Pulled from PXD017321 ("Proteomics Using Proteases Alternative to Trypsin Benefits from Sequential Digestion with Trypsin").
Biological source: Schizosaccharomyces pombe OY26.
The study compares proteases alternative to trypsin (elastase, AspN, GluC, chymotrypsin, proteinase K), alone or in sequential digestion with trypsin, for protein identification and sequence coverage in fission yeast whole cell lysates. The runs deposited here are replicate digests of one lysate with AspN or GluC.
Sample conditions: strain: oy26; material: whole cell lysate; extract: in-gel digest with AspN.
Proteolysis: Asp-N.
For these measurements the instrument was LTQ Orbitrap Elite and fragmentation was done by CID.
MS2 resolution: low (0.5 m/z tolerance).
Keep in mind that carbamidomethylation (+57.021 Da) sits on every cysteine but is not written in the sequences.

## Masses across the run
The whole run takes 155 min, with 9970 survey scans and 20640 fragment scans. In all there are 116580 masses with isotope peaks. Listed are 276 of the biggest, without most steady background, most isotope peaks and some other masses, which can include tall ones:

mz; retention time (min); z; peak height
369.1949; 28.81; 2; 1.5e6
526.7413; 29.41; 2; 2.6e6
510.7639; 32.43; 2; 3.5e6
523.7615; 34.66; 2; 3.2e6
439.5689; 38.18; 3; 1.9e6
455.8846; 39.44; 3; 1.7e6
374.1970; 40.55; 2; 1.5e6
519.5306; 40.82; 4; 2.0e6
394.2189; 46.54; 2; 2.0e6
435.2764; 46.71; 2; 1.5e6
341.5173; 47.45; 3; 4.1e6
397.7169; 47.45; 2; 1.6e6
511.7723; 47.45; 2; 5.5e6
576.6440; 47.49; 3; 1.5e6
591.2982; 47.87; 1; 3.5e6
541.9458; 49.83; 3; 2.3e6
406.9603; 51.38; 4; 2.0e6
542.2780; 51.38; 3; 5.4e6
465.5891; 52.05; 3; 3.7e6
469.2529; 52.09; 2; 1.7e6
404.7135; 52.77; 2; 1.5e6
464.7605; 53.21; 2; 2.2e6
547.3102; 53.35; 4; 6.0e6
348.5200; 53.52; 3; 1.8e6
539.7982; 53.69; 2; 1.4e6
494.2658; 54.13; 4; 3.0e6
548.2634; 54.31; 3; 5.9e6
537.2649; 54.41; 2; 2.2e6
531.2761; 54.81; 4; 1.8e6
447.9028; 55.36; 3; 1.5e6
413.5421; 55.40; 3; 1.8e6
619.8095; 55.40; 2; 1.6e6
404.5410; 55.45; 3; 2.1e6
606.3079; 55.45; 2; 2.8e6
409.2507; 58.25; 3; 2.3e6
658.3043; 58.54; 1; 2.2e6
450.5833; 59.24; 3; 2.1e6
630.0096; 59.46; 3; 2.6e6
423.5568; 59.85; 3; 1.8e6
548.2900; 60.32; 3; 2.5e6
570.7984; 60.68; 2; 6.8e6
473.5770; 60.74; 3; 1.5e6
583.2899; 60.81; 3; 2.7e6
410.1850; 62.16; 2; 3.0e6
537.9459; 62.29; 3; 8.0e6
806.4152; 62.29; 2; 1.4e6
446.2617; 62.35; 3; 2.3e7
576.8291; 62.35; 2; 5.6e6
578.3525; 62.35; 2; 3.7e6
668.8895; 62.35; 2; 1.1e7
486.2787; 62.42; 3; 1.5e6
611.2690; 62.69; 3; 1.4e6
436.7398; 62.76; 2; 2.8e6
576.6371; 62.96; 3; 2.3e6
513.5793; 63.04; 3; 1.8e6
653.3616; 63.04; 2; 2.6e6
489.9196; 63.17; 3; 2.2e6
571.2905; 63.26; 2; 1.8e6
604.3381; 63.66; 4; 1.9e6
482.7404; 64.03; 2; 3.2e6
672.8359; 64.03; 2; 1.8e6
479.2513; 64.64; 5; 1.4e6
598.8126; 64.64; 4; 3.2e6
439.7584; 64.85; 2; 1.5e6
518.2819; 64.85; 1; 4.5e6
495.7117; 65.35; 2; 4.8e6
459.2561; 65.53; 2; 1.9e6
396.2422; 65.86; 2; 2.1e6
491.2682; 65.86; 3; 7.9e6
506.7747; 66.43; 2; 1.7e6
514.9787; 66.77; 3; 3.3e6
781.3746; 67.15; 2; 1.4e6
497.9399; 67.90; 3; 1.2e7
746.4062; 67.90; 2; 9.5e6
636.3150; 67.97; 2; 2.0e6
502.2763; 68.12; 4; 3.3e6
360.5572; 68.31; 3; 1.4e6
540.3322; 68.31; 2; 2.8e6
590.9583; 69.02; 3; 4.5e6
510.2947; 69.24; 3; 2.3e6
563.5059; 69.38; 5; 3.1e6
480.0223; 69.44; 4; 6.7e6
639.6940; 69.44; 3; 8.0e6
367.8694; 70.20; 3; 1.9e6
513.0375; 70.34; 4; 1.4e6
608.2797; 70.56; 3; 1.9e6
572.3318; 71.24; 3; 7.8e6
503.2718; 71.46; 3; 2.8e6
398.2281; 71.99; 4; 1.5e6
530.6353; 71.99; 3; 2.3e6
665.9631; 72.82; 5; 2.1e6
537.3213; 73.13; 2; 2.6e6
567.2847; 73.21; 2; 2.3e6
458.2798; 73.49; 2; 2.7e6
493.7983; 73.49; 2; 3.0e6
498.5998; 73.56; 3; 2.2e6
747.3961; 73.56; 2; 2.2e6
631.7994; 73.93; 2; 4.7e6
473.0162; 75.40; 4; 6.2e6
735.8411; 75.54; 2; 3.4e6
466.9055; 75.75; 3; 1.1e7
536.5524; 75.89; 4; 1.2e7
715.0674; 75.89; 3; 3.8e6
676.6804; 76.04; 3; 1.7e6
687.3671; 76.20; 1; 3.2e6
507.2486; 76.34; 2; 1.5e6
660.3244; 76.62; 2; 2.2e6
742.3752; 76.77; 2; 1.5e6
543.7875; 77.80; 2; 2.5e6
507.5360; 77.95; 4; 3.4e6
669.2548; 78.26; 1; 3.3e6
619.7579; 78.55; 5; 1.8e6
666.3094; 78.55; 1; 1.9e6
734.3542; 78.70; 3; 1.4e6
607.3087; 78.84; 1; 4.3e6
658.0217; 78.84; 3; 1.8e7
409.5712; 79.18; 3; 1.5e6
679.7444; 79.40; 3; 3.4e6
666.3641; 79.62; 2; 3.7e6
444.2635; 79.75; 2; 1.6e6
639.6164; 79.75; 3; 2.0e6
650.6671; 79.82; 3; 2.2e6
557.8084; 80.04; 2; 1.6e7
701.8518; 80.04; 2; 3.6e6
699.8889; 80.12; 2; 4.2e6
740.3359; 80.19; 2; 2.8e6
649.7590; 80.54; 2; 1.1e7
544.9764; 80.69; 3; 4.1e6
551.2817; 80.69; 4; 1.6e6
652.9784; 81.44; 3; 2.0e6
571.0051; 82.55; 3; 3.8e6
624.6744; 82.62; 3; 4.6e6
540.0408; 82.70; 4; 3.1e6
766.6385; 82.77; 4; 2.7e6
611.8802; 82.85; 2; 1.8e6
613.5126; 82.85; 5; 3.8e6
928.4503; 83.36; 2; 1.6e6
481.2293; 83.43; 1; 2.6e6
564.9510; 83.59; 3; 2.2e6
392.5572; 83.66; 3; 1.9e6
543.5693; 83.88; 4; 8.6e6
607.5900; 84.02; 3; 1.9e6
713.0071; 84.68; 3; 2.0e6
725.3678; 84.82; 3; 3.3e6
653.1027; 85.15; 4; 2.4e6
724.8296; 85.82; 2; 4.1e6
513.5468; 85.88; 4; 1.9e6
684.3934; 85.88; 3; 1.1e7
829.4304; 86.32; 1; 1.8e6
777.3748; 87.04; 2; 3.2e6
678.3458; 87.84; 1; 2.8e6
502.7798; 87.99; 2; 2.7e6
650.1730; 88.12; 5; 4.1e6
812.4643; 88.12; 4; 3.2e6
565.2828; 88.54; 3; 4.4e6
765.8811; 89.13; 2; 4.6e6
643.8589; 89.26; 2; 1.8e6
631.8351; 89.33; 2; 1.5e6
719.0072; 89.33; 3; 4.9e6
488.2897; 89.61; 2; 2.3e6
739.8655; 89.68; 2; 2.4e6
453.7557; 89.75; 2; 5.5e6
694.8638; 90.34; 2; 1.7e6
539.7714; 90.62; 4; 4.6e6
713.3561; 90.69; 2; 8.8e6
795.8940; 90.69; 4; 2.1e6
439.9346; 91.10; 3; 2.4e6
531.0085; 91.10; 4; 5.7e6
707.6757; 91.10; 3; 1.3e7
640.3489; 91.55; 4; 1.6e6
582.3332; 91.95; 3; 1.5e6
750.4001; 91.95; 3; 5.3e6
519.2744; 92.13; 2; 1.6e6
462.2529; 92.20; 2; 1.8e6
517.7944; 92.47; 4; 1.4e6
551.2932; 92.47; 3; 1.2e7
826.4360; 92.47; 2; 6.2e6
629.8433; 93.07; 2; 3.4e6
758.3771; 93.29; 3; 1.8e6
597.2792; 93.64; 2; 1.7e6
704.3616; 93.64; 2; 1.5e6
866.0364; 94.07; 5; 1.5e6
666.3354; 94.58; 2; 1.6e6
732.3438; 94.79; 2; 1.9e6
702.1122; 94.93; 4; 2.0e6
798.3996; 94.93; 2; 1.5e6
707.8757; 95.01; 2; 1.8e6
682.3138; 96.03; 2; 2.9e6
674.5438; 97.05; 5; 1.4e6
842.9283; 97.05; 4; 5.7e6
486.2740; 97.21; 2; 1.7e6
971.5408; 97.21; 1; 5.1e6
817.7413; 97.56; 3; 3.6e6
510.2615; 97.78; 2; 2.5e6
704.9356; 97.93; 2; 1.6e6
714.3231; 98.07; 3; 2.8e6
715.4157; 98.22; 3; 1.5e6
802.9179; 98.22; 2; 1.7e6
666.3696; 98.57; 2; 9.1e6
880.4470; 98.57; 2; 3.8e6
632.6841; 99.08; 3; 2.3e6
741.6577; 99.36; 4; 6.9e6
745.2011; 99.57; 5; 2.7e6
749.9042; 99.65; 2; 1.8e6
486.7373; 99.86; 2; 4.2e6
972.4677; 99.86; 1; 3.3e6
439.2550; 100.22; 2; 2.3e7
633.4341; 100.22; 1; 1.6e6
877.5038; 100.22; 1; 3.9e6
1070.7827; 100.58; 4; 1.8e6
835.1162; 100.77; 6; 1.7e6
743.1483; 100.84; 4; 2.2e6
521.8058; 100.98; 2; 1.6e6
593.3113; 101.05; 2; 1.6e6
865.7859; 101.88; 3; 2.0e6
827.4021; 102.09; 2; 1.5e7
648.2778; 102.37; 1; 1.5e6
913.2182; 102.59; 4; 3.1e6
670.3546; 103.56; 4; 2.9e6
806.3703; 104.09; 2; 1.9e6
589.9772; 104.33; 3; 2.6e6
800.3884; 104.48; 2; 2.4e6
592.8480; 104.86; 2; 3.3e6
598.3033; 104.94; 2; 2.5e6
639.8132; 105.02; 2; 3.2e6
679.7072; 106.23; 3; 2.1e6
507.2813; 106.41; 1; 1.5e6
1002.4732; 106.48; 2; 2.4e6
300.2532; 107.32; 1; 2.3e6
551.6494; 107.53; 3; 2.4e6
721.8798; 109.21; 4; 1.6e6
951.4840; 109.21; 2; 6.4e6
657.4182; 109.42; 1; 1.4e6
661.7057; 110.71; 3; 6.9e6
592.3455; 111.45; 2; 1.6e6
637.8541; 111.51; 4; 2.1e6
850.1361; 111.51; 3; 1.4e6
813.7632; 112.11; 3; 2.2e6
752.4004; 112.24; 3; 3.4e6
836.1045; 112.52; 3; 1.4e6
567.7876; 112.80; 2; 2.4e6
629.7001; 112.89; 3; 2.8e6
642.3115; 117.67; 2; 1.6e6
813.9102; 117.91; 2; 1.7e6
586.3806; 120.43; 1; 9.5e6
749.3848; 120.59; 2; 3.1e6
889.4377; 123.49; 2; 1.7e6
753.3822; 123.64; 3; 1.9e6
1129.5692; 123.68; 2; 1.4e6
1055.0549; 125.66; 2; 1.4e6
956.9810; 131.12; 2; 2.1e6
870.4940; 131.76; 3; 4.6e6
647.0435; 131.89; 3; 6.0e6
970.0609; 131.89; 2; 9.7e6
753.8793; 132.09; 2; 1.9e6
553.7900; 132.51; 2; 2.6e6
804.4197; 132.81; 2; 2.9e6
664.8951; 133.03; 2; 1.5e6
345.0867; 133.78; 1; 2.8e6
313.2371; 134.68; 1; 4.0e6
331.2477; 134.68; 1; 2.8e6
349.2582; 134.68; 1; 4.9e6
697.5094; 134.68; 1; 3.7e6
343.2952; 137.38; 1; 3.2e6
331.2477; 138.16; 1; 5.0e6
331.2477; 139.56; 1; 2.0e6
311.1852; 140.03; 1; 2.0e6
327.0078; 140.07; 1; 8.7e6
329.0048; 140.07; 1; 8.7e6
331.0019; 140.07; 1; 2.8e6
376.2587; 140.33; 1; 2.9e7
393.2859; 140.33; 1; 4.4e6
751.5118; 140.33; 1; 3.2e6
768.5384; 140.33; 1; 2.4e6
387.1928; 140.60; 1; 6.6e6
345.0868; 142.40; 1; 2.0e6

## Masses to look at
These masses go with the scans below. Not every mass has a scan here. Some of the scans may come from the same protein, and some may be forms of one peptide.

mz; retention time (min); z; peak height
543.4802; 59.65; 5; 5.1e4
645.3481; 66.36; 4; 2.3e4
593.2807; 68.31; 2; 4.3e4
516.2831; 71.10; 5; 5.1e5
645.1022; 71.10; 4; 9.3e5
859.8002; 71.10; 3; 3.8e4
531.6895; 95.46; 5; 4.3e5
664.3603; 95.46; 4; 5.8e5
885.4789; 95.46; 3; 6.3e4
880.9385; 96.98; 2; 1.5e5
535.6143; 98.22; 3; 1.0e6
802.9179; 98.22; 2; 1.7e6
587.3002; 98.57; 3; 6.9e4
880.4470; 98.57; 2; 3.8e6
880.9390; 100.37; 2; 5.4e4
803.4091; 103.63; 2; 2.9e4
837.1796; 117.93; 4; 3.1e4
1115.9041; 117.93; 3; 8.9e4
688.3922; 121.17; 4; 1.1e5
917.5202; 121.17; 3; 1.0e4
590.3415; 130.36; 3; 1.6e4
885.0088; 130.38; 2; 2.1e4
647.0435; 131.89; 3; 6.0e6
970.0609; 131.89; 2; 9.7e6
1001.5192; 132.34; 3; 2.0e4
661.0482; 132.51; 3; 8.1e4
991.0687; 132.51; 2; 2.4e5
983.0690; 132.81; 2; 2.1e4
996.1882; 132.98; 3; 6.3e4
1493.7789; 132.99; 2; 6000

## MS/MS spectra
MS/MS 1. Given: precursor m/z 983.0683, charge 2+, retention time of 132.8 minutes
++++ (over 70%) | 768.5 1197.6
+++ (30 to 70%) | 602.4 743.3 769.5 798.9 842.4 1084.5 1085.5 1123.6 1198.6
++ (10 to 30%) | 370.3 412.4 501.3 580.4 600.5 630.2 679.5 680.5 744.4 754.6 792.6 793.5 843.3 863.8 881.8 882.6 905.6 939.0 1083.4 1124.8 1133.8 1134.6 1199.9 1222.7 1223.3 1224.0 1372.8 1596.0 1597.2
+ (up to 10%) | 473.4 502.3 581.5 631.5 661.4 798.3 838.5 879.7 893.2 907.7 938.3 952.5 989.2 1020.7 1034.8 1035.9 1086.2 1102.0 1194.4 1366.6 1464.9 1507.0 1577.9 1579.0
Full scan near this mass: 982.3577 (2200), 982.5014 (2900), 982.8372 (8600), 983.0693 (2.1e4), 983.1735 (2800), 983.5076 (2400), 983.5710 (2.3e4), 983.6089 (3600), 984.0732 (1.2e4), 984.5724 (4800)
Candidates:
#1 (+26)-DVEPYLVELLPAVIAKVA | very likely
Annotated peaks: y5 501.3, y6 600.5, y8 768.5, y11 1123.6, y12 1222.7, y15 1596.0, y15²⁺ 798.9, b5 630.2, b6 743.3, b7 842.4, b9 1084.5, b10 1197.6, b13 1464.9, b3 or y4-H2O 370.3, b14 or y15-H2O 1577.9, b6+i 744.4, y8+i 769.5, b7+i 843.3, b9+i 1085.5, y11+i 1124.8, b10+i 1198.6, y15+i 1597.2

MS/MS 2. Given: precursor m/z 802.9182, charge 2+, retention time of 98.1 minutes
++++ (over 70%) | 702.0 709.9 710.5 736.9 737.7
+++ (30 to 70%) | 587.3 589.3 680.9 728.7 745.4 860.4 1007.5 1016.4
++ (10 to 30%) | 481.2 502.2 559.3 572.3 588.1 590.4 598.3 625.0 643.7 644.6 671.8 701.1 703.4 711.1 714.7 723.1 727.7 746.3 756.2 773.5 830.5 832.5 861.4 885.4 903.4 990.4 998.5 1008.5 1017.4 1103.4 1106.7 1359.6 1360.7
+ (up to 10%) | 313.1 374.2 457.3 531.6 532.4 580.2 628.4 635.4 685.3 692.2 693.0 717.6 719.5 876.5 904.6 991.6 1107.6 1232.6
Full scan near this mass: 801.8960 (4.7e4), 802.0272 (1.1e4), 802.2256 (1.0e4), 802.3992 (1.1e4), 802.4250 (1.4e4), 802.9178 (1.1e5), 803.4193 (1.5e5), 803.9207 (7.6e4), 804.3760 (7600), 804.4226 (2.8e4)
Candidates:
#1 DAPSQVFSAISKQLN | near certain
Annotated peaks: y3 374.2, y4 502.2, y5 589.3, y7 773.5, y8 860.4, y9 1007.5, y10 1106.7, y13²⁺ 709.9, b6 598.3, b8 832.5, b9 903.4, b10 1016.4, b11 1103.4, b13 1359.6, b14²⁺ 736.9, y5-NH3 572.3, y6-NH3 685.3, b5-H2O 481.2, b6-H2O 580.2, b9-H2O 885.4, b10-H2O 998.5, b7 or y14²⁺ 745.4, y5+i 590.4, y8+i 861.4, y9+i 1008.5, b10+i 1017.4, y10+i 1107.6, b13+i 1360.7

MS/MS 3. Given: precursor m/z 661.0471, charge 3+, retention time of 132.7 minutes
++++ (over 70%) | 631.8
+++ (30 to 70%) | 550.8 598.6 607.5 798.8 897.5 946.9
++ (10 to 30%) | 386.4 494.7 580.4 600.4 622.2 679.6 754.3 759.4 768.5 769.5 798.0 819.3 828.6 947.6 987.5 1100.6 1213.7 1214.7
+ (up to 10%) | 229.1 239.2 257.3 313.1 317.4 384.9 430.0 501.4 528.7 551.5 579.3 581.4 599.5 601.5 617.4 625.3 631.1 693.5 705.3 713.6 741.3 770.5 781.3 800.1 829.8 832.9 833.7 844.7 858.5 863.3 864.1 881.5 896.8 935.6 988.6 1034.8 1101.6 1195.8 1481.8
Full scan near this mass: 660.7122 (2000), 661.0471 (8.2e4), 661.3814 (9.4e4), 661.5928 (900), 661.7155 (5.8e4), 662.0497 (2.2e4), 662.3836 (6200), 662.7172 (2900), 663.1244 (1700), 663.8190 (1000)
Compared with scan 1, the neutral mass is about 16.00 Da heavier. Recurring here: that scan's y5, y6, y8 and y15²⁺. Shifted by that mass: scan 1's b6 to 759.4, b7 to 858.5, b9 to 1100.6, b10 to 1213.7.
Candidates:
#1 (ac)-DVEPYLVELLPAVIAKVA | very likely
Annotated peaks: y3 317.4, y5 501.4, y6 600.4, y8 768.5, y8²⁺ 384.9, y9 881.5, y15²⁺ 798.8, b6 759.4, b7 858.5, b8 987.5, b9 1100.6, b9²⁺ 550.8, b10 1213.7, b10²⁺ 607.5, b15²⁺ 832.9, b16²⁺ 897.5, b17²⁺ 946.9, b2-H2O 239.2, b10-H2O²⁺ 598.6, a2 229.1, y6+i 601.5, y8+i 769.5, b8+i 988.6, b9+i 1101.6

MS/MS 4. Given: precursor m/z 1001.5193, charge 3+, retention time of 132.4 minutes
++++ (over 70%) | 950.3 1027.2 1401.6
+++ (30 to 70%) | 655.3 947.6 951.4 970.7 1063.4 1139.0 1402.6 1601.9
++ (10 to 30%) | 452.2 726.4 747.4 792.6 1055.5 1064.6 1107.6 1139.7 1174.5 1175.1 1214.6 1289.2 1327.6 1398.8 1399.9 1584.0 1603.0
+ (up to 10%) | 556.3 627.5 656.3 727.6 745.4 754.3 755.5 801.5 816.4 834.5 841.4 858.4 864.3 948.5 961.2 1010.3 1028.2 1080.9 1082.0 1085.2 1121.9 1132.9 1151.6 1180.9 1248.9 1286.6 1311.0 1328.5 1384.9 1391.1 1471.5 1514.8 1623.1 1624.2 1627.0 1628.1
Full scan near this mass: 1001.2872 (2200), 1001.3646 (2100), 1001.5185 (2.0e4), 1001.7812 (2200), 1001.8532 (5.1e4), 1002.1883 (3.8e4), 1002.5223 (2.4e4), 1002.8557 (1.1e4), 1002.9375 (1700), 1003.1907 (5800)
Candidates:
#1 DVLVEVAPSQLSYSLPQIIPVVSESM(ox)W | very likely
Annotated peaks: y6 754.3, y8 950.3, y9 1063.4, y13 1514.8, b5 556.3, b7 726.4, b11 1151.6, b15²⁺ 801.5, b18²⁺ 970.7, b19²⁺ 1027.2, b22²⁺ 1175.1, b26²⁺ 1399.9, y11-H2O 1286.6, b6 or y5 655.3, b15-H2O²⁺ or y14-H2O²⁺ 792.6, y12 or b13 1401.6, b15 or y14 1601.9, y8+i 951.4, y9+i 1064.6

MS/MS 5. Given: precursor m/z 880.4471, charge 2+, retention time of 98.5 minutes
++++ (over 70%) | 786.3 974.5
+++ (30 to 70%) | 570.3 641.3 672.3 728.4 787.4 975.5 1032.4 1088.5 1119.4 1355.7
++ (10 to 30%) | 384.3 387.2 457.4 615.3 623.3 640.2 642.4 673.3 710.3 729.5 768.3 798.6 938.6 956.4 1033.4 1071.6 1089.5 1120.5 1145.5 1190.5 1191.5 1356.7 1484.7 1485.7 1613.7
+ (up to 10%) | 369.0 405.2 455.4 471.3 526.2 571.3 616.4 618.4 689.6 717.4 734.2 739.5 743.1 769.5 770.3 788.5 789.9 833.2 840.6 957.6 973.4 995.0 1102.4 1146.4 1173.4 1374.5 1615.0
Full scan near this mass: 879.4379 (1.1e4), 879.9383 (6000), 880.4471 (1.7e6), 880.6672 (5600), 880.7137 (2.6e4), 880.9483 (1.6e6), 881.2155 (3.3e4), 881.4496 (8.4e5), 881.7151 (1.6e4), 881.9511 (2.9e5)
Candidates:
#1 DAAKALASFVNGPIEEQ | near certain
Annotated peaks: y3 405.2, y5 615.3, y6 672.3, y7 786.3, y9 1032.4, y10 1119.4, y11 1190.5, y13 1374.5, b5 457.4, b6 570.3, b7 641.3, b8 728.4, b10 974.5, b11 1088.5, b12 1145.5, b14 1355.7, b15 1484.7, b16 1613.7, y7-H2O 768.3, y10-NH3 1102.4, y11-NH3 1173.4, b4-NH3 369.0, b7-H2O 623.3, b8-H2O 710.3, b10-H2O 956.4, b6+i 571.3, y5+i 616.4, b7+i 642.4, y6+i 673.3, b8+i 729.5, y7+i 787.4, b10-H2O+i 957.6, b10+i 975.5, y9+i 1033.4, b11+i 1089.5, y10+i 1120.5, b12+i 1146.4, y11+i 1191.5, b14+i 1356.7

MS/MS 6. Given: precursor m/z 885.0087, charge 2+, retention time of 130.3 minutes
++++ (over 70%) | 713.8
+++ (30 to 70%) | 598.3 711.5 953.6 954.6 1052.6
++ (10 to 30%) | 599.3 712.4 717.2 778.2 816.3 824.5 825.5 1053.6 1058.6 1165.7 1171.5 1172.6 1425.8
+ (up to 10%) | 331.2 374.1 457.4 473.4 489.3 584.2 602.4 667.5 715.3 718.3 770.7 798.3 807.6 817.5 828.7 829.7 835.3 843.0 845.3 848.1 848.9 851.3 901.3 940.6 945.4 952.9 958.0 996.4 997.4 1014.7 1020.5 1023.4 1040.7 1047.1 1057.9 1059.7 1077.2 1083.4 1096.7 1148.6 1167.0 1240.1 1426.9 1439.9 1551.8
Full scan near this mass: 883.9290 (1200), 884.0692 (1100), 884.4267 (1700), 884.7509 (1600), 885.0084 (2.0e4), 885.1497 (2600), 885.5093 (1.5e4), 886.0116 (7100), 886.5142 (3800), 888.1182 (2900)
Candidates:
#1 DVEPYLVELLPAVIAK | near certain
Annotated peaks: y3 331.2, y6 598.3, y7 711.5, y8 824.5, y9 953.6, y10 1052.6, y11 1165.7, y13 1425.8, y13²⁺ 713.8, y14²⁺ 778.2, b6 717.2, b7 816.3, b8 945.4, b9 1058.6, b10 1171.5, b14 1551.8, y11-NH3 1148.6, b7-H2O 798.3, y6+i 599.3, y7+i 712.4, b6+i 718.3, b7+i 817.5, y8+i 825.5, y9+i 954.6, y10+i 1053.6, b9+i 1059.7, b10+i 1172.6, y13+i 1426.9

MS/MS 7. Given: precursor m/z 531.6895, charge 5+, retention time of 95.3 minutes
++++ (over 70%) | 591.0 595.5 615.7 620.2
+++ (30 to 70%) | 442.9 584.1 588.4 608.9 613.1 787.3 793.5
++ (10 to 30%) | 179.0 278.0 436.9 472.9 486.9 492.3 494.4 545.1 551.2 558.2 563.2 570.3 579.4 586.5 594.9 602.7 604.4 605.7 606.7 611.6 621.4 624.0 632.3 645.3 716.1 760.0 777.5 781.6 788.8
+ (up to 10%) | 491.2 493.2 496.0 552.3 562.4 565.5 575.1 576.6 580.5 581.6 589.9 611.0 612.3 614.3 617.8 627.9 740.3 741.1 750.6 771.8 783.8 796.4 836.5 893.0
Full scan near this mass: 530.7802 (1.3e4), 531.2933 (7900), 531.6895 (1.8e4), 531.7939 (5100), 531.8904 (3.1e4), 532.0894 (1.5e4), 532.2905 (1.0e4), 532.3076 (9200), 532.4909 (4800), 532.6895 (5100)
Candidates:
#1 (ac)-SAKSENKQSVKALEELLKHLTVC | near certain
Annotated peaks: y1 179.0, y2 278.0, y4 492.3, y13²⁺ 777.5, b5 545.1, b7 787.3, b10²⁺ 551.2, b11²⁺ 615.7, b15²⁺ 836.5, b16²⁺ 893.0, b21³⁺ 793.5, y6-NH3 740.3

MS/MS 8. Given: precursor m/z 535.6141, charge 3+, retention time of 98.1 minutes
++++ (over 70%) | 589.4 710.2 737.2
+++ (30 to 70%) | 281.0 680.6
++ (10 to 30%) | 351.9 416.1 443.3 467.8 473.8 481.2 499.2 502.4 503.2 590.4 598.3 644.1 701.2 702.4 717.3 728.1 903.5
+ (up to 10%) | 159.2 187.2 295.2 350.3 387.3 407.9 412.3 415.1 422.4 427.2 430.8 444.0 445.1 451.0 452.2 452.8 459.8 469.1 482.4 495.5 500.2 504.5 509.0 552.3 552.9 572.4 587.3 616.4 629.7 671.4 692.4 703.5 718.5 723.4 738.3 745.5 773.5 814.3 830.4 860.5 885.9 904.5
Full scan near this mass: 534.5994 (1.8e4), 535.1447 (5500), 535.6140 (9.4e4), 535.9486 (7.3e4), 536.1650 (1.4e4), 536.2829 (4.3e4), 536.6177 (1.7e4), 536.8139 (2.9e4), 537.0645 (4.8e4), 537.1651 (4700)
Same neutral mass as scan 2, in a different charge state and at about the same time. The peaks in common include that scan's b6, b9, b14²⁺, y4, y5, y7, y8 and y13²⁺.
Candidates:
#1 DAPSQVFSAISKQLN | near certain
Annotated peaks: y4 502.4, y5 589.4, y5²⁺ 295.2, y6 702.4, y6²⁺ 351.9, y7 773.5, y7²⁺ 387.3, y8 860.5, y8²⁺ 430.8, y9²⁺ 504.5, y13²⁺ 710.2, b2 187.2, b5 499.2, b6 598.3, b9 903.5, b10²⁺ 509.0, b11²⁺ 552.3, b12²⁺ 616.4, b13²⁺ 680.6, b14²⁺ 737.2, b5-H2O 481.2, b9-H2O²⁺ 443.3, b14-H2O²⁺ 728.1, a2 159.2, b5-H2O+i 482.4, b5+i 500.2, y5+i 590.4, y6+i 703.5, b9+i 904.5

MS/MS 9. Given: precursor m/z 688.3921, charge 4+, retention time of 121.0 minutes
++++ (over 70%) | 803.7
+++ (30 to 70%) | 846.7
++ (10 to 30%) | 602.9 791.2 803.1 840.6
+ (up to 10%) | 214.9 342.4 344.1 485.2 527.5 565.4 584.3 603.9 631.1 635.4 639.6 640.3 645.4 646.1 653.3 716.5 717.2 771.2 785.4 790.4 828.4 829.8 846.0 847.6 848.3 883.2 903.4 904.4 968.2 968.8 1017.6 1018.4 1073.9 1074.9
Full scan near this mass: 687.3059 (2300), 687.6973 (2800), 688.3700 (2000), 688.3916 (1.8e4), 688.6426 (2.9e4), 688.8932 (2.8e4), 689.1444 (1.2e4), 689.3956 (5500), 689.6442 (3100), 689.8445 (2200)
Candidates:
#1 DVEPYLVELLPAVIAKVADKQNAVR | very likely
Annotated peaks: y15²⁺ 790.4, y15³⁺ 527.5, y17³⁺ 602.9, y18²⁺ 968.2, y18³⁺ 646.1, b2 214.9, b3 344.1, b6 717.2, b15-H2O²⁺ or b22³⁺ 803.1, y23-NH3³⁺ or y23-H2O³⁺ 840.6, y23³⁺ or y16²⁺ 846.7

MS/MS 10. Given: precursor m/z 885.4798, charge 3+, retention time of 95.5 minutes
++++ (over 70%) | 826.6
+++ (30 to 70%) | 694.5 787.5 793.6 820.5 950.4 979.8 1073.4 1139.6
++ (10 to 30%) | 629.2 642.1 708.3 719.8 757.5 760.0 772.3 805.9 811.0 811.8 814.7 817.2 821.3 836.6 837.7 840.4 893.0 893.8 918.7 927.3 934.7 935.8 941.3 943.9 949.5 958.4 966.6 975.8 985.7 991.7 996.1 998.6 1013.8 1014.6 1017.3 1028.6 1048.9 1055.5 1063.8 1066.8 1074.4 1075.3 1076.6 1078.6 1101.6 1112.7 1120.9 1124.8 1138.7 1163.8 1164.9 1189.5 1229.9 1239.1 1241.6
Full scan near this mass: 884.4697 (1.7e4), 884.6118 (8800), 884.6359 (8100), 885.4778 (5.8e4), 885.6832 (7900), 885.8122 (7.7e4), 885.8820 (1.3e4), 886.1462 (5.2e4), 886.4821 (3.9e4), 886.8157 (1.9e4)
The same neutral mass as scan 7, at another charge and at about the same time. Shared peaks include scan 7's b7, b15²⁺ and b16²⁺.
Candidates:
#1 (ac)-SAKSENKQSVKALEELLKHLTVC | near certain
Annotated peaks: y5 629.2, y6 757.5, y9 1112.7, y10 1241.6, y16²⁺ 934.7, y17²⁺ 998.6, y18²⁺ 1055.5, y20²⁺ 1163.8, b7 787.5, b10 1101.6, b15²⁺ 836.6, b16²⁺ 893.0, b17²⁺ 949.5, b18²⁺ 1013.8, b20²⁺ 1138.7, b21²⁺ 1189.5, b22³⁺ or y14²⁺ 826.6

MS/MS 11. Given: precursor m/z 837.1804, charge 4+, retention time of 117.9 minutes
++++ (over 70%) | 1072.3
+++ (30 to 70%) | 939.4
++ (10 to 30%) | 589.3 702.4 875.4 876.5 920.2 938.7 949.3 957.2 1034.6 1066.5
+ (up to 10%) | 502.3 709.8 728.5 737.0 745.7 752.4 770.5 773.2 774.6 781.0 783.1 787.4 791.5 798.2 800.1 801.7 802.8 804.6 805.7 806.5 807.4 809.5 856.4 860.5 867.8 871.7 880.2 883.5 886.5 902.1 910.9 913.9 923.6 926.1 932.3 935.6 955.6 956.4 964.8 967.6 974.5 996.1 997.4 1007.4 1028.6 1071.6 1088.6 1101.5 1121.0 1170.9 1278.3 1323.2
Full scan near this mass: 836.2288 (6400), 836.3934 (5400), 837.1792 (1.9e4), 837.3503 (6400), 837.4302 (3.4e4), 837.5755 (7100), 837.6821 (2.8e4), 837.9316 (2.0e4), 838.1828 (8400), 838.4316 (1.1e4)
Compared with scan 2, this peptide measures about 1740.87 Da heavier. Shared peaks include that scan's y4, y5, y8 and y9.
Candidates:
#1 DAAKALASFVNGPIEEQDAPSQVFSAISKQLN | near certain
Annotated peaks: y4 502.3, y5 589.3, y6 702.4, y8 860.5, y9 1007.4, y18²⁺ 996.1, b8 728.5, b9 875.4, b10 974.5, b17²⁺ 871.7, b19²⁺ 964.8, b31³⁺ 1072.3, b18-H2O²⁺ 920.2, b19-H2O²⁺ 955.6, b11-NH3 or y31-H2O³⁺ 1071.6

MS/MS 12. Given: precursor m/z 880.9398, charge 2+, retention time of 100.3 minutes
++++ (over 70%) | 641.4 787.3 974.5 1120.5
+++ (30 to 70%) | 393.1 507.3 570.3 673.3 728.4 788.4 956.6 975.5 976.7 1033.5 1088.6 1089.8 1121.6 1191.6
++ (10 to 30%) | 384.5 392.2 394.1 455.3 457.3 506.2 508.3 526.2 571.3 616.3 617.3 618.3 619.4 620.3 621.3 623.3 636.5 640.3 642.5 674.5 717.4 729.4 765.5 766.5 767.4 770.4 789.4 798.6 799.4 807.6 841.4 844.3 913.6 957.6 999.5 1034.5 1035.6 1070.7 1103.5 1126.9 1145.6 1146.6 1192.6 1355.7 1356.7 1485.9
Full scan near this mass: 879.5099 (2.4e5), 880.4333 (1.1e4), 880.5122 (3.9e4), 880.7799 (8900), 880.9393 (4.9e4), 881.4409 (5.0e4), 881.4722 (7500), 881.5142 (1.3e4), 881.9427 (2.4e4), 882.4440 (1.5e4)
Relative to scan 5, the neutral mass is about 0.99 Da heavier. Shared peaks include that scan's b5, b6, b7, b8, b10, b11, b12 and b14.
Candidates:
#1 DAAKALASFVNGPIEEQ(deam) | likely
Annotated peaks: y5 616.3, y6 673.3, y7 787.3, y9 1033.5, y10 1120.5, y11 1191.6, b5 457.3, b6 570.3, b7 641.4, b8 728.4, b10 974.5, b11 1088.6, b12 1145.6, b14 1355.7, b16²⁺ 807.6, y7-NH3 770.4, y10-NH3 1103.5, b7-H2O 623.3, b10-H2O 956.6, b6+i 571.3, b7+i 642.5, y6+i 674.5, b8+i 729.4, y7+i 788.4, b10-H2O+i 957.6, b10+i 975.5, y9+i 1034.5, y10+i 1121.6, b12+i 1146.6, y11+i 1192.6, b14+i 1356.7

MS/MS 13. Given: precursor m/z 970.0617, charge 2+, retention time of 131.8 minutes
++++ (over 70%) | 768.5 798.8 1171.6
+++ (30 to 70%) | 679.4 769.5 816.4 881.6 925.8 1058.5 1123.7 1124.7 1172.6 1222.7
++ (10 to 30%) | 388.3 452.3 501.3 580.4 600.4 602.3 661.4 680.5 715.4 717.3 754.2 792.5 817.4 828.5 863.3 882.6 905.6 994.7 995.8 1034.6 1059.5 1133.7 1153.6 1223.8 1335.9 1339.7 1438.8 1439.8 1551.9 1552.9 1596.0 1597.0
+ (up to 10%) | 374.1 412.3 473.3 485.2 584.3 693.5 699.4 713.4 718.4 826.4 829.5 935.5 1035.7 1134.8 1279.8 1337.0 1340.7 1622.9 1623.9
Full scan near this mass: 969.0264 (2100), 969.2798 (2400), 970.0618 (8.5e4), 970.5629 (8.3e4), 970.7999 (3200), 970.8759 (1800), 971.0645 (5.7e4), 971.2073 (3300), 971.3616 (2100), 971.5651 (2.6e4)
Compared with scan 1, this peptide measures about 26.01 Da lighter. The peaks in common include scan 1's y5, y6, y8, y11, y12, y15 and y15²⁺. Shifted by that mass: that scan's b6 to 717.3, b7 to 816.4, b9 to 1058.5, b10 to 1171.6, b13 to 1438.8.
Candidates:
#1 DVEPYLVELLPAVIAKVA | near certain
Annotated peaks: y4 388.3, y5 501.3, y6 600.4, y8 768.5, y9 881.6, y10 994.7, y11 1123.7, y12 1222.7, y13 1335.9, y15 1596.0, y15²⁺ 798.8, b6 717.3, b7 816.4, b9 1058.5, b10 1171.6, b12 1339.7, b13 1438.8, b14 1551.9, b15 1622.9, b17²⁺ 925.8, b6-H2O 699.4, b10-H2O 1153.6, b6+i 718.4, y8+i 769.5, b7+i 817.4, y9+i 882.6, y10+i 995.8, b9+i 1059.5, y11+i 1124.7, b10+i 1172.6, y12+i 1223.8, y13+i 1337.0, b12+i 1340.7, b13+i 1439.8, b14+i 1552.9, y15+i 1597.0, b15+i 1623.9

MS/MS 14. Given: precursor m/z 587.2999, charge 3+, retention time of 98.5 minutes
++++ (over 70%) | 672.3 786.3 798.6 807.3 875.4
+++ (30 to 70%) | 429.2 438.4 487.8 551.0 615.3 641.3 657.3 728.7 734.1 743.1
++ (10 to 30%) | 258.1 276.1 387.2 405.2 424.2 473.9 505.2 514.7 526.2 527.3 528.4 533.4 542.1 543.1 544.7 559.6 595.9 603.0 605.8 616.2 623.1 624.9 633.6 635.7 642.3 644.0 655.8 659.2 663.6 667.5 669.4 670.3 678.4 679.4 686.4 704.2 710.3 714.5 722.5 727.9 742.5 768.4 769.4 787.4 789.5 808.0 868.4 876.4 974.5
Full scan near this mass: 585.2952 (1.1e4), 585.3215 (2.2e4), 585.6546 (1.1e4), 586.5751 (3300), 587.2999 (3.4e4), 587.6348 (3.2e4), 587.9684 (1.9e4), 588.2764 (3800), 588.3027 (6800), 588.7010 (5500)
The same neutral mass as scan 5, at another charge and at about the same time. The peaks in common include that scan's b7, b10, y3, y5, y6 and y7.
Candidates:
#1 DAAKALASFVNGPIEEQ | near certain
Annotated peaks: y2 276.1, y3 405.2, y5 615.3, y6 672.3, y7 786.3, b3 258.1, b7 641.3, b9 875.4, b9²⁺ 438.4, b10 974.5, b10²⁺ 487.8, b11²⁺ 544.7, b14²⁺ 678.4, b15²⁺ 743.1, b16²⁺ 807.3, b8-H2O 710.3, b15-H2O²⁺ 734.1, b16-H2O²⁺ 798.6, b9-H2O²⁺ or a5 429.2, y5+i 616.2, b7+i 642.3, b9+i 876.4

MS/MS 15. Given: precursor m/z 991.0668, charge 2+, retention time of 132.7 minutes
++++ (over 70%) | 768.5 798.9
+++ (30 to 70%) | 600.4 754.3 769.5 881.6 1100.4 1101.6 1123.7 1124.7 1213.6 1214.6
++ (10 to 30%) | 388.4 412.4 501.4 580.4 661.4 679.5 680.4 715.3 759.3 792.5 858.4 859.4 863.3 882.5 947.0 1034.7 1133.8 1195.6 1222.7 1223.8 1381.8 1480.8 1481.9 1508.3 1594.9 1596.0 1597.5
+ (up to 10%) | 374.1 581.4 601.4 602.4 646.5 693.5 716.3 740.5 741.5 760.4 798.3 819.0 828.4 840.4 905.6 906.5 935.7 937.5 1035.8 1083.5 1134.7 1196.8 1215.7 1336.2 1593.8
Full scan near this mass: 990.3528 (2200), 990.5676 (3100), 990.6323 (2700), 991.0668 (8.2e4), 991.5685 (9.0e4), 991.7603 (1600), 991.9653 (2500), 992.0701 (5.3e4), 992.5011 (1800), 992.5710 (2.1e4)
Same neutral mass as scan 3, at another charge and at about the same time. The peaks in common include that scan's b7, b9, b10, y5, y6, y8, y9 and y15²⁺.
Candidates:
#1 (ac)-DVEPYLVELLPAVIAKVA | likely
Annotated peaks: y4 388.4, y5 501.4, y6 600.4, y8 768.5, y9 881.6, y11 1123.7, y12 1222.7, y15 1596.0, y15²⁺ 798.9, y16²⁺ 863.3, b6 759.3, b7 858.4, b9 1100.4, b10 1213.6, b12 1381.8, b13 1480.8, b14 1593.8, y14-NH3 1481.9, b7-H2O 840.4, b9-NH3 1083.5, b10-H2O 1195.6, y6+i 601.4, b6+i 760.4, y8+i 769.5, b7+i 859.4, y9+i 882.5, b9+i 1101.6, y11+i 1124.7, b10-H2O+i 1196.8

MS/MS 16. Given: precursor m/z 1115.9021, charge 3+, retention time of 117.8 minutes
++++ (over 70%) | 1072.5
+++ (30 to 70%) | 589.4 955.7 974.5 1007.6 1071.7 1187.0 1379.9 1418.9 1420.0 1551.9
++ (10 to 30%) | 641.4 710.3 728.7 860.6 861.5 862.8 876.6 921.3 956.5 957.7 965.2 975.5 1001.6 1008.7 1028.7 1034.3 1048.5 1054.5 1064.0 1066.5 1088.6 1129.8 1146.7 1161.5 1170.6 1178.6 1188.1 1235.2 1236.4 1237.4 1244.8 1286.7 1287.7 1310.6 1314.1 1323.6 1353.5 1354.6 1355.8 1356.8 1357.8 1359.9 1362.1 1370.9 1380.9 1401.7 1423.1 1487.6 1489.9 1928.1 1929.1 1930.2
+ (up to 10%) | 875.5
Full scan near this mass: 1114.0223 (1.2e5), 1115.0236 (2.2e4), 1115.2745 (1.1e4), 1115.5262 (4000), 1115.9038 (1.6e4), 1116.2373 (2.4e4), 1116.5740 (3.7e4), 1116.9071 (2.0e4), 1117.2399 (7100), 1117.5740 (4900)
The same neutral mass as scan 11, in a different charge state and at about the same time. Recurring here: that scan's b9, b10, y5, y8 and y9.
Candidates:
#1 DAAKALASFVNGPIEEQDAPSQVFSAISKQLN | very likely
Annotated peaks: y5 589.4, y8 860.6, y9 1007.6, y13 1418.9, y14 1489.9, y21²⁺ 1129.8, y22²⁺ 1187.0, y23²⁺ 1236.4, y25²⁺ 1353.5, b7 641.4, b9 875.5, b10 974.5, b11 1088.6, b19 1928.1, b23²⁺ 1170.6, b28²⁺ 1423.1, b30³⁺ 1034.3, y13-NH3 1401.7, b19-H2O²⁺ 955.7, y9+i 1008.7, y13+i 1420.0

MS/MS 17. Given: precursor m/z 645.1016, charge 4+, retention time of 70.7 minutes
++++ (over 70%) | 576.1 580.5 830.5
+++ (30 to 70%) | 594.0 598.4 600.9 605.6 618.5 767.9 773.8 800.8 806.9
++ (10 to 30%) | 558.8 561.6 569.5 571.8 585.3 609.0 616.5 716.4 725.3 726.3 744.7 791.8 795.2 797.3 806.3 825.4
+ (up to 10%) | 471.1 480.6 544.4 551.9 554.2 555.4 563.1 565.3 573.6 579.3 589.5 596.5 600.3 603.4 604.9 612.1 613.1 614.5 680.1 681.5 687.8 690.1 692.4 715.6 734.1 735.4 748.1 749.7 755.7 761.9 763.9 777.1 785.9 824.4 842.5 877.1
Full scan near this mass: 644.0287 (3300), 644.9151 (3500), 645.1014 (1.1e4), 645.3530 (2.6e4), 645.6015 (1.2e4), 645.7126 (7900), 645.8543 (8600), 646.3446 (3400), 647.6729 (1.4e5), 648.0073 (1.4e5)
Candidates:
#1 DKNATARERVLKGLEAVANHGSVAA | near certain
Annotated peaks: y8 726.3, y9 825.4, y13²⁺ 598.4

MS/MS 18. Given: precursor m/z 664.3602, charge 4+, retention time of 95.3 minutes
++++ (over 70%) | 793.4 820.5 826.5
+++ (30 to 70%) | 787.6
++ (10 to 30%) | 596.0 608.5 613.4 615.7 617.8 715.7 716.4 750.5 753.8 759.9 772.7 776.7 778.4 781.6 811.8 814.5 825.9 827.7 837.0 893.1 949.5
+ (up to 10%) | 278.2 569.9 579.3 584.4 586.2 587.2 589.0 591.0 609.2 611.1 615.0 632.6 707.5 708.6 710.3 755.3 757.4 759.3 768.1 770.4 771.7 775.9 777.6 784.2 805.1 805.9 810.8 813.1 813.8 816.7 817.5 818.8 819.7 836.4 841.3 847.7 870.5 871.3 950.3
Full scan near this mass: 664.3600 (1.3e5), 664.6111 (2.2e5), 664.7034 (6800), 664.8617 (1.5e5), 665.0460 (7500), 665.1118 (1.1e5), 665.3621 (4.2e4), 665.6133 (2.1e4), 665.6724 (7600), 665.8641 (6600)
The same neutral mass as scan 7, at another charge and at about the same time. Shared peaks include that scan's b7, b11²⁺, b15²⁺, b16²⁺, b21³⁺ and y2.
Candidates:
#1 (ac)-SAKSENKQSVKALEELLKHLTVC | near certain
Annotated peaks: y2 278.2, y6 757.4, y7 870.5, b7 787.6, b11²⁺ 615.7, b13²⁺ 707.5, b15²⁺ 836.4, b16²⁺ 893.1, b16³⁺ 596.0, b17²⁺ 949.5, b21³⁺ 793.4, b22³⁺ or y14²⁺ 826.5

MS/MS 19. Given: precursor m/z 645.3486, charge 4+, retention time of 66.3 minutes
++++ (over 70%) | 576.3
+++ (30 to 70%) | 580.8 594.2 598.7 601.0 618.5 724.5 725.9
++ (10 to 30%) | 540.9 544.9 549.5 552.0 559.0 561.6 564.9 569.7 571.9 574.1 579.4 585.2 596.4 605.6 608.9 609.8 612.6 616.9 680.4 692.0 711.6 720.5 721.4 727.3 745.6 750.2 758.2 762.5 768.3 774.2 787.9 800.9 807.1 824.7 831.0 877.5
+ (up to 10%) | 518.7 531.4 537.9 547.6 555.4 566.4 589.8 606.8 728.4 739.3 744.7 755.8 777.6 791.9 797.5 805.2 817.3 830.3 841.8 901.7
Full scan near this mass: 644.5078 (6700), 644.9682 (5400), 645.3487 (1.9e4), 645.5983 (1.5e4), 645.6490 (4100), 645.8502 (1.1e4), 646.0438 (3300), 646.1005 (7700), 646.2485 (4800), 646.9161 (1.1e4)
Candidates:
#1 DKN(deam)ATARERVLKGLEAVANHGSVAA | toss-up
#2 DKNATARER(cit)VLKGLEAVANHGSVAA | long shot
#3 DKNATAR(cit)ERVLKGLEAVANHGSVAA | long shot
#4 DKNATARERVLKGLEAVAN(deam)HGSVAA | long shot
Annotated peaks (first sequence): y13²⁺ 598.7, b7 758.2, b14²⁺ 777.6, b16²⁺ 877.5, b17³⁺ 618.5, b20³⁺ 725.9

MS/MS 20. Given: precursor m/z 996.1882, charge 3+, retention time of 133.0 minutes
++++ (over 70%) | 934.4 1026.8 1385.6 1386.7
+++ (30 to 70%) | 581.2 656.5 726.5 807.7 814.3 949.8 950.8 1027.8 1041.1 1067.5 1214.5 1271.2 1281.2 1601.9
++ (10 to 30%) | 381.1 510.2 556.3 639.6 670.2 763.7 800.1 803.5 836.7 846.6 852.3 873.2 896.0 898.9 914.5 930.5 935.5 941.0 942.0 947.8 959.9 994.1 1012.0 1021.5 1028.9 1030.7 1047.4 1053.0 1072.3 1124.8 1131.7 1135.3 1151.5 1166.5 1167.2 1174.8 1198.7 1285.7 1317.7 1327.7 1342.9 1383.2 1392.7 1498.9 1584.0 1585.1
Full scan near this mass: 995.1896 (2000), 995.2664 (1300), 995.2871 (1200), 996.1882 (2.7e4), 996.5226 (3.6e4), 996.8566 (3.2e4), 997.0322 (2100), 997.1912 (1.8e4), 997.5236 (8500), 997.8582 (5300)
Against scan 4, this peptide measures about 15.99 Da lighter. Shared peaks include scan 4's b5, b7, b11 and b22²⁺. Moved by the same mass: that scan's y8 to 934.4, y9 to 1047.4, y13 to 1498.9.
Candidates:
#1 DVLVEVAPSQLSYSLPQIIPVVSESMW | very likely
Annotated peaks: y8 934.4, y9 1047.4, y12 1385.6, y13 1498.9, b5 556.3, b7 726.5, b11 1151.5, b15 1601.9, b17²⁺ 914.5, b22²⁺ 1174.8, b10-NH3 1021.5, y8+i 935.5

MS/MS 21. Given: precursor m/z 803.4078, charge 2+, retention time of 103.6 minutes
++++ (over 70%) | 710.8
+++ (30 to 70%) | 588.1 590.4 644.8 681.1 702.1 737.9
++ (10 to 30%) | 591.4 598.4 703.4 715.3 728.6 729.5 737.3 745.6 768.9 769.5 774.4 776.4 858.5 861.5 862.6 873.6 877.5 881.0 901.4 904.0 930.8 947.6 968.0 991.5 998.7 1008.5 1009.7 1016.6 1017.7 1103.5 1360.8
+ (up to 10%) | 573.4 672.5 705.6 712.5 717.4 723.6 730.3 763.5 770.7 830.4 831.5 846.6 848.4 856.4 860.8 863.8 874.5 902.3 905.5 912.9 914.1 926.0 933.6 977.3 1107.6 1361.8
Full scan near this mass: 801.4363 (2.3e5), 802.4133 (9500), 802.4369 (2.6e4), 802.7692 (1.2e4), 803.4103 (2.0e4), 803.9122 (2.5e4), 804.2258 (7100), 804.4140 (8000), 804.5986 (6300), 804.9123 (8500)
Against scan 2, the neutral mass is about 0.98 Da heavier. Recurring here: that scan's b6, b10 and b11.
Candidates:
#1 DAPSQVFSAISKQ(deam)LN | very likely
Annotated peaks: y5 590.4, y6 703.4, y7 774.4, y8 861.5, y9 1008.5, y10 1107.6, y13²⁺ 710.8, b6 598.4, b10 1016.6, b11 1103.5, b13 1360.8, b13²⁺ 681.1, y5-NH3 573.4, a7 717.4, y5+i 591.4, y8+i 862.6, y9+i 1009.7, b10+i 1017.7, b13+i 1361.8

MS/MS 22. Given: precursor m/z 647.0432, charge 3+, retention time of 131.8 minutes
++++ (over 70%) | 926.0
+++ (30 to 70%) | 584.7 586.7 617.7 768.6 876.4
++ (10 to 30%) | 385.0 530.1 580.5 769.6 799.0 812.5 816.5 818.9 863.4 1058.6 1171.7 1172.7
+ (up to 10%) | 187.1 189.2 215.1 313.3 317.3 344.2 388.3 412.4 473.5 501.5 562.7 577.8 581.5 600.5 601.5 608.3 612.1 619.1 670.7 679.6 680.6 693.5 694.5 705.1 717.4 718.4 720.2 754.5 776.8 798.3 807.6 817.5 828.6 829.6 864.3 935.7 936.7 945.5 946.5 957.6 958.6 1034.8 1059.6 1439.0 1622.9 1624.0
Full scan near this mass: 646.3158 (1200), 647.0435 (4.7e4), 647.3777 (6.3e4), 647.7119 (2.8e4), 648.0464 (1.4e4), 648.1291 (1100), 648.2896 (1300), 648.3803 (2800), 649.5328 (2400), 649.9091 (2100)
Same neutral mass as scan 13, in a different charge state and at about the same time. Recurring here: that scan's b10, b13, b15, b17²⁺, y4, y5, y6 and y8.
Candidates:
#1 DVEPYLVELLPAVIAKVA | near certain
Annotated peaks: y2 189.2, y3 317.3, y4 388.3, y5 501.5, y6 600.5, y8 768.6, y8²⁺ 385.0, y12²⁺ 612.1, y16²⁺ 863.4, b2 215.1, b3 344.2, b6 717.4, b7 816.5, b8 945.5, b9 1058.6, b9²⁺ 530.1, b10 1171.7, b10²⁺ 586.7, b13 1439.0, b13²⁺ 720.2, b15 1622.9, b16²⁺ 876.4, b17²⁺ 926.0, y6+i 601.5, b6+i 718.4, y8+i 769.6, b7+i 817.5, b8+i 946.5, b9+i 1059.6, b10+i 1172.7, b15+i 1624.0

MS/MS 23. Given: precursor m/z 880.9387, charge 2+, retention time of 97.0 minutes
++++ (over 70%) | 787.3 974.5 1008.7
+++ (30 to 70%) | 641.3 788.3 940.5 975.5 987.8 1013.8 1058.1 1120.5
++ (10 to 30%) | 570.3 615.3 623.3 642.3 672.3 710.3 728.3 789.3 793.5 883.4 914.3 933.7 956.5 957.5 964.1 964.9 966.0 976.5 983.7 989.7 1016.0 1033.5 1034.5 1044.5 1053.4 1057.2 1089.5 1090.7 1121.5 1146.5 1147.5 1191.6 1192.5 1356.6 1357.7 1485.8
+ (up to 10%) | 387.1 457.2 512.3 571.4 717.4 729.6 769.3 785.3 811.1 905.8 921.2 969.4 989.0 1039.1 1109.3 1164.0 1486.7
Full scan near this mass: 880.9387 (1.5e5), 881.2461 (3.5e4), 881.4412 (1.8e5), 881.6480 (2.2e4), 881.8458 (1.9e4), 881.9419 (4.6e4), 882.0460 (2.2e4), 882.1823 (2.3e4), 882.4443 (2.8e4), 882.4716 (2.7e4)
Compared with scan 5, the neutral mass is about 0.98 Da heavier. Shared peaks include scan 5's b5, b6, b7, b8, b10, y5 and y6.
Candidates:
#1 DAAKALASFVN(deam)GPIEEQ | near certain
Annotated peaks: y5 615.3, y6 672.3, y7 787.3, y9 1033.5, y10 1120.5, y11 1191.6, b5 457.2, b6 570.3, b7 641.3, b8 728.3, b10 974.5, b11 1089.5, b12 1146.5, b14 1356.6, b15 1485.8, y3-H2O 387.1, y7-H2O 769.3, b7-H2O 623.3, b8-H2O 710.3, b10-H2O 956.5, b6+i 571.4, b7+i 642.3, y7+i 788.3, b10-H2O+i 957.5, b10+i 975.5, y9+i 1034.5, y10+i 1121.5, y11+i 1192.5, b14+i 1357.7, b15+i 1486.7

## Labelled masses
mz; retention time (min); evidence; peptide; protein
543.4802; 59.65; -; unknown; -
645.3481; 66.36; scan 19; DKN(deam)ATARERVLKGLEAVANHGSVAA (site uncertain); tef3
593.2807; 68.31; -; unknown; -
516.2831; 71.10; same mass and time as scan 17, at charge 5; DKNATARERVLKGLEAVANHGSVAA; tef3
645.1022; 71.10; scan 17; DKNATARERVLKGLEAVANHGSVAA; tef3
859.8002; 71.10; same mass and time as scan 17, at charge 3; DKNATARERVLKGLEAVANHGSVAA; tef3
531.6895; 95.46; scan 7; (ac)-SAKSENKQSVKALEELLKHLTVC; tef3
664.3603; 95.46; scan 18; (ac)-SAKSENKQSVKALEELLKHLTVC; tef3
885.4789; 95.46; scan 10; (ac)-SAKSENKQSVKALEELLKHLTVC; tef3
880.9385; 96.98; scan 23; DAAKALASFVN(deam)GPIEEQ; tef3
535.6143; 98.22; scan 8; DAPSQVFSAISKQLN; tef3
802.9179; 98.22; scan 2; DAPSQVFSAISKQLN; tef3
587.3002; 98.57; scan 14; DAAKALASFVNGPIEEQ; tef3
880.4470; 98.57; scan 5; DAAKALASFVNGPIEEQ; tef3
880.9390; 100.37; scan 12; DAAKALASFVNGPIEEQ(deam) (uncertain); tef3, if the peptide is right
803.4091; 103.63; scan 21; DAPSQVFSAISKQ(deam)LN; tef3
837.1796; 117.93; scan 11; DAAKALASFVNGPIEEQDAPSQVFSAISKQLN; tef3
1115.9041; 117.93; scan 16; DAAKALASFVNGPIEEQDAPSQVFSAISKQLN; tef3
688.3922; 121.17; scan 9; DVEPYLVELLPAVIAKVADKQNAVR; tef3
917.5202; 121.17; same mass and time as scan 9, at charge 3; DVEPYLVELLPAVIAKVADKQNAVR; tef3
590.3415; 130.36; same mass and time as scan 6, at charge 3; DVEPYLVELLPAVIAK; tef3
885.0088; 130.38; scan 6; DVEPYLVELLPAVIAK; tef3
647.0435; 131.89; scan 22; DVEPYLVELLPAVIAKVA; tef3
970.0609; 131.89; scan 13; DVEPYLVELLPAVIAKVA; tef3
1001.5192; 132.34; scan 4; DVLVEVAPSQLSYSLPQIIPVVSESM(ox)W; tef3
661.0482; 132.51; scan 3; (ac)-DVEPYLVELLPAVIAKVA; tef3
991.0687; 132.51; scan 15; (ac)-DVEPYLVELLPAVIAKVA (uncertain); tef3, if the peptide is right
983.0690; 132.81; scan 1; (+26)-DVEPYLVELLPAVIAKVA; tef3
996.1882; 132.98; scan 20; DVLVEVAPSQLSYSLPQIIPVVSESMW; tef3
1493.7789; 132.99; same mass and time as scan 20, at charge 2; DVLVEVAPSQLSYSLPQIIPVVSESMW; tef3

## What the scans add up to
- Scans 1, 2, 3, 4, 5, 6, 7, 8, 9, 10, 11, 13, 14, 16, 17, 18, 19, 20, 21, 22 and 23: 9 peptides of Elongation factor 3 (tef3, O94489). These scans cover residues 2-24, 31-112 and 159-185 of its 1047 residues. Scans 12 and 15 may belong here too.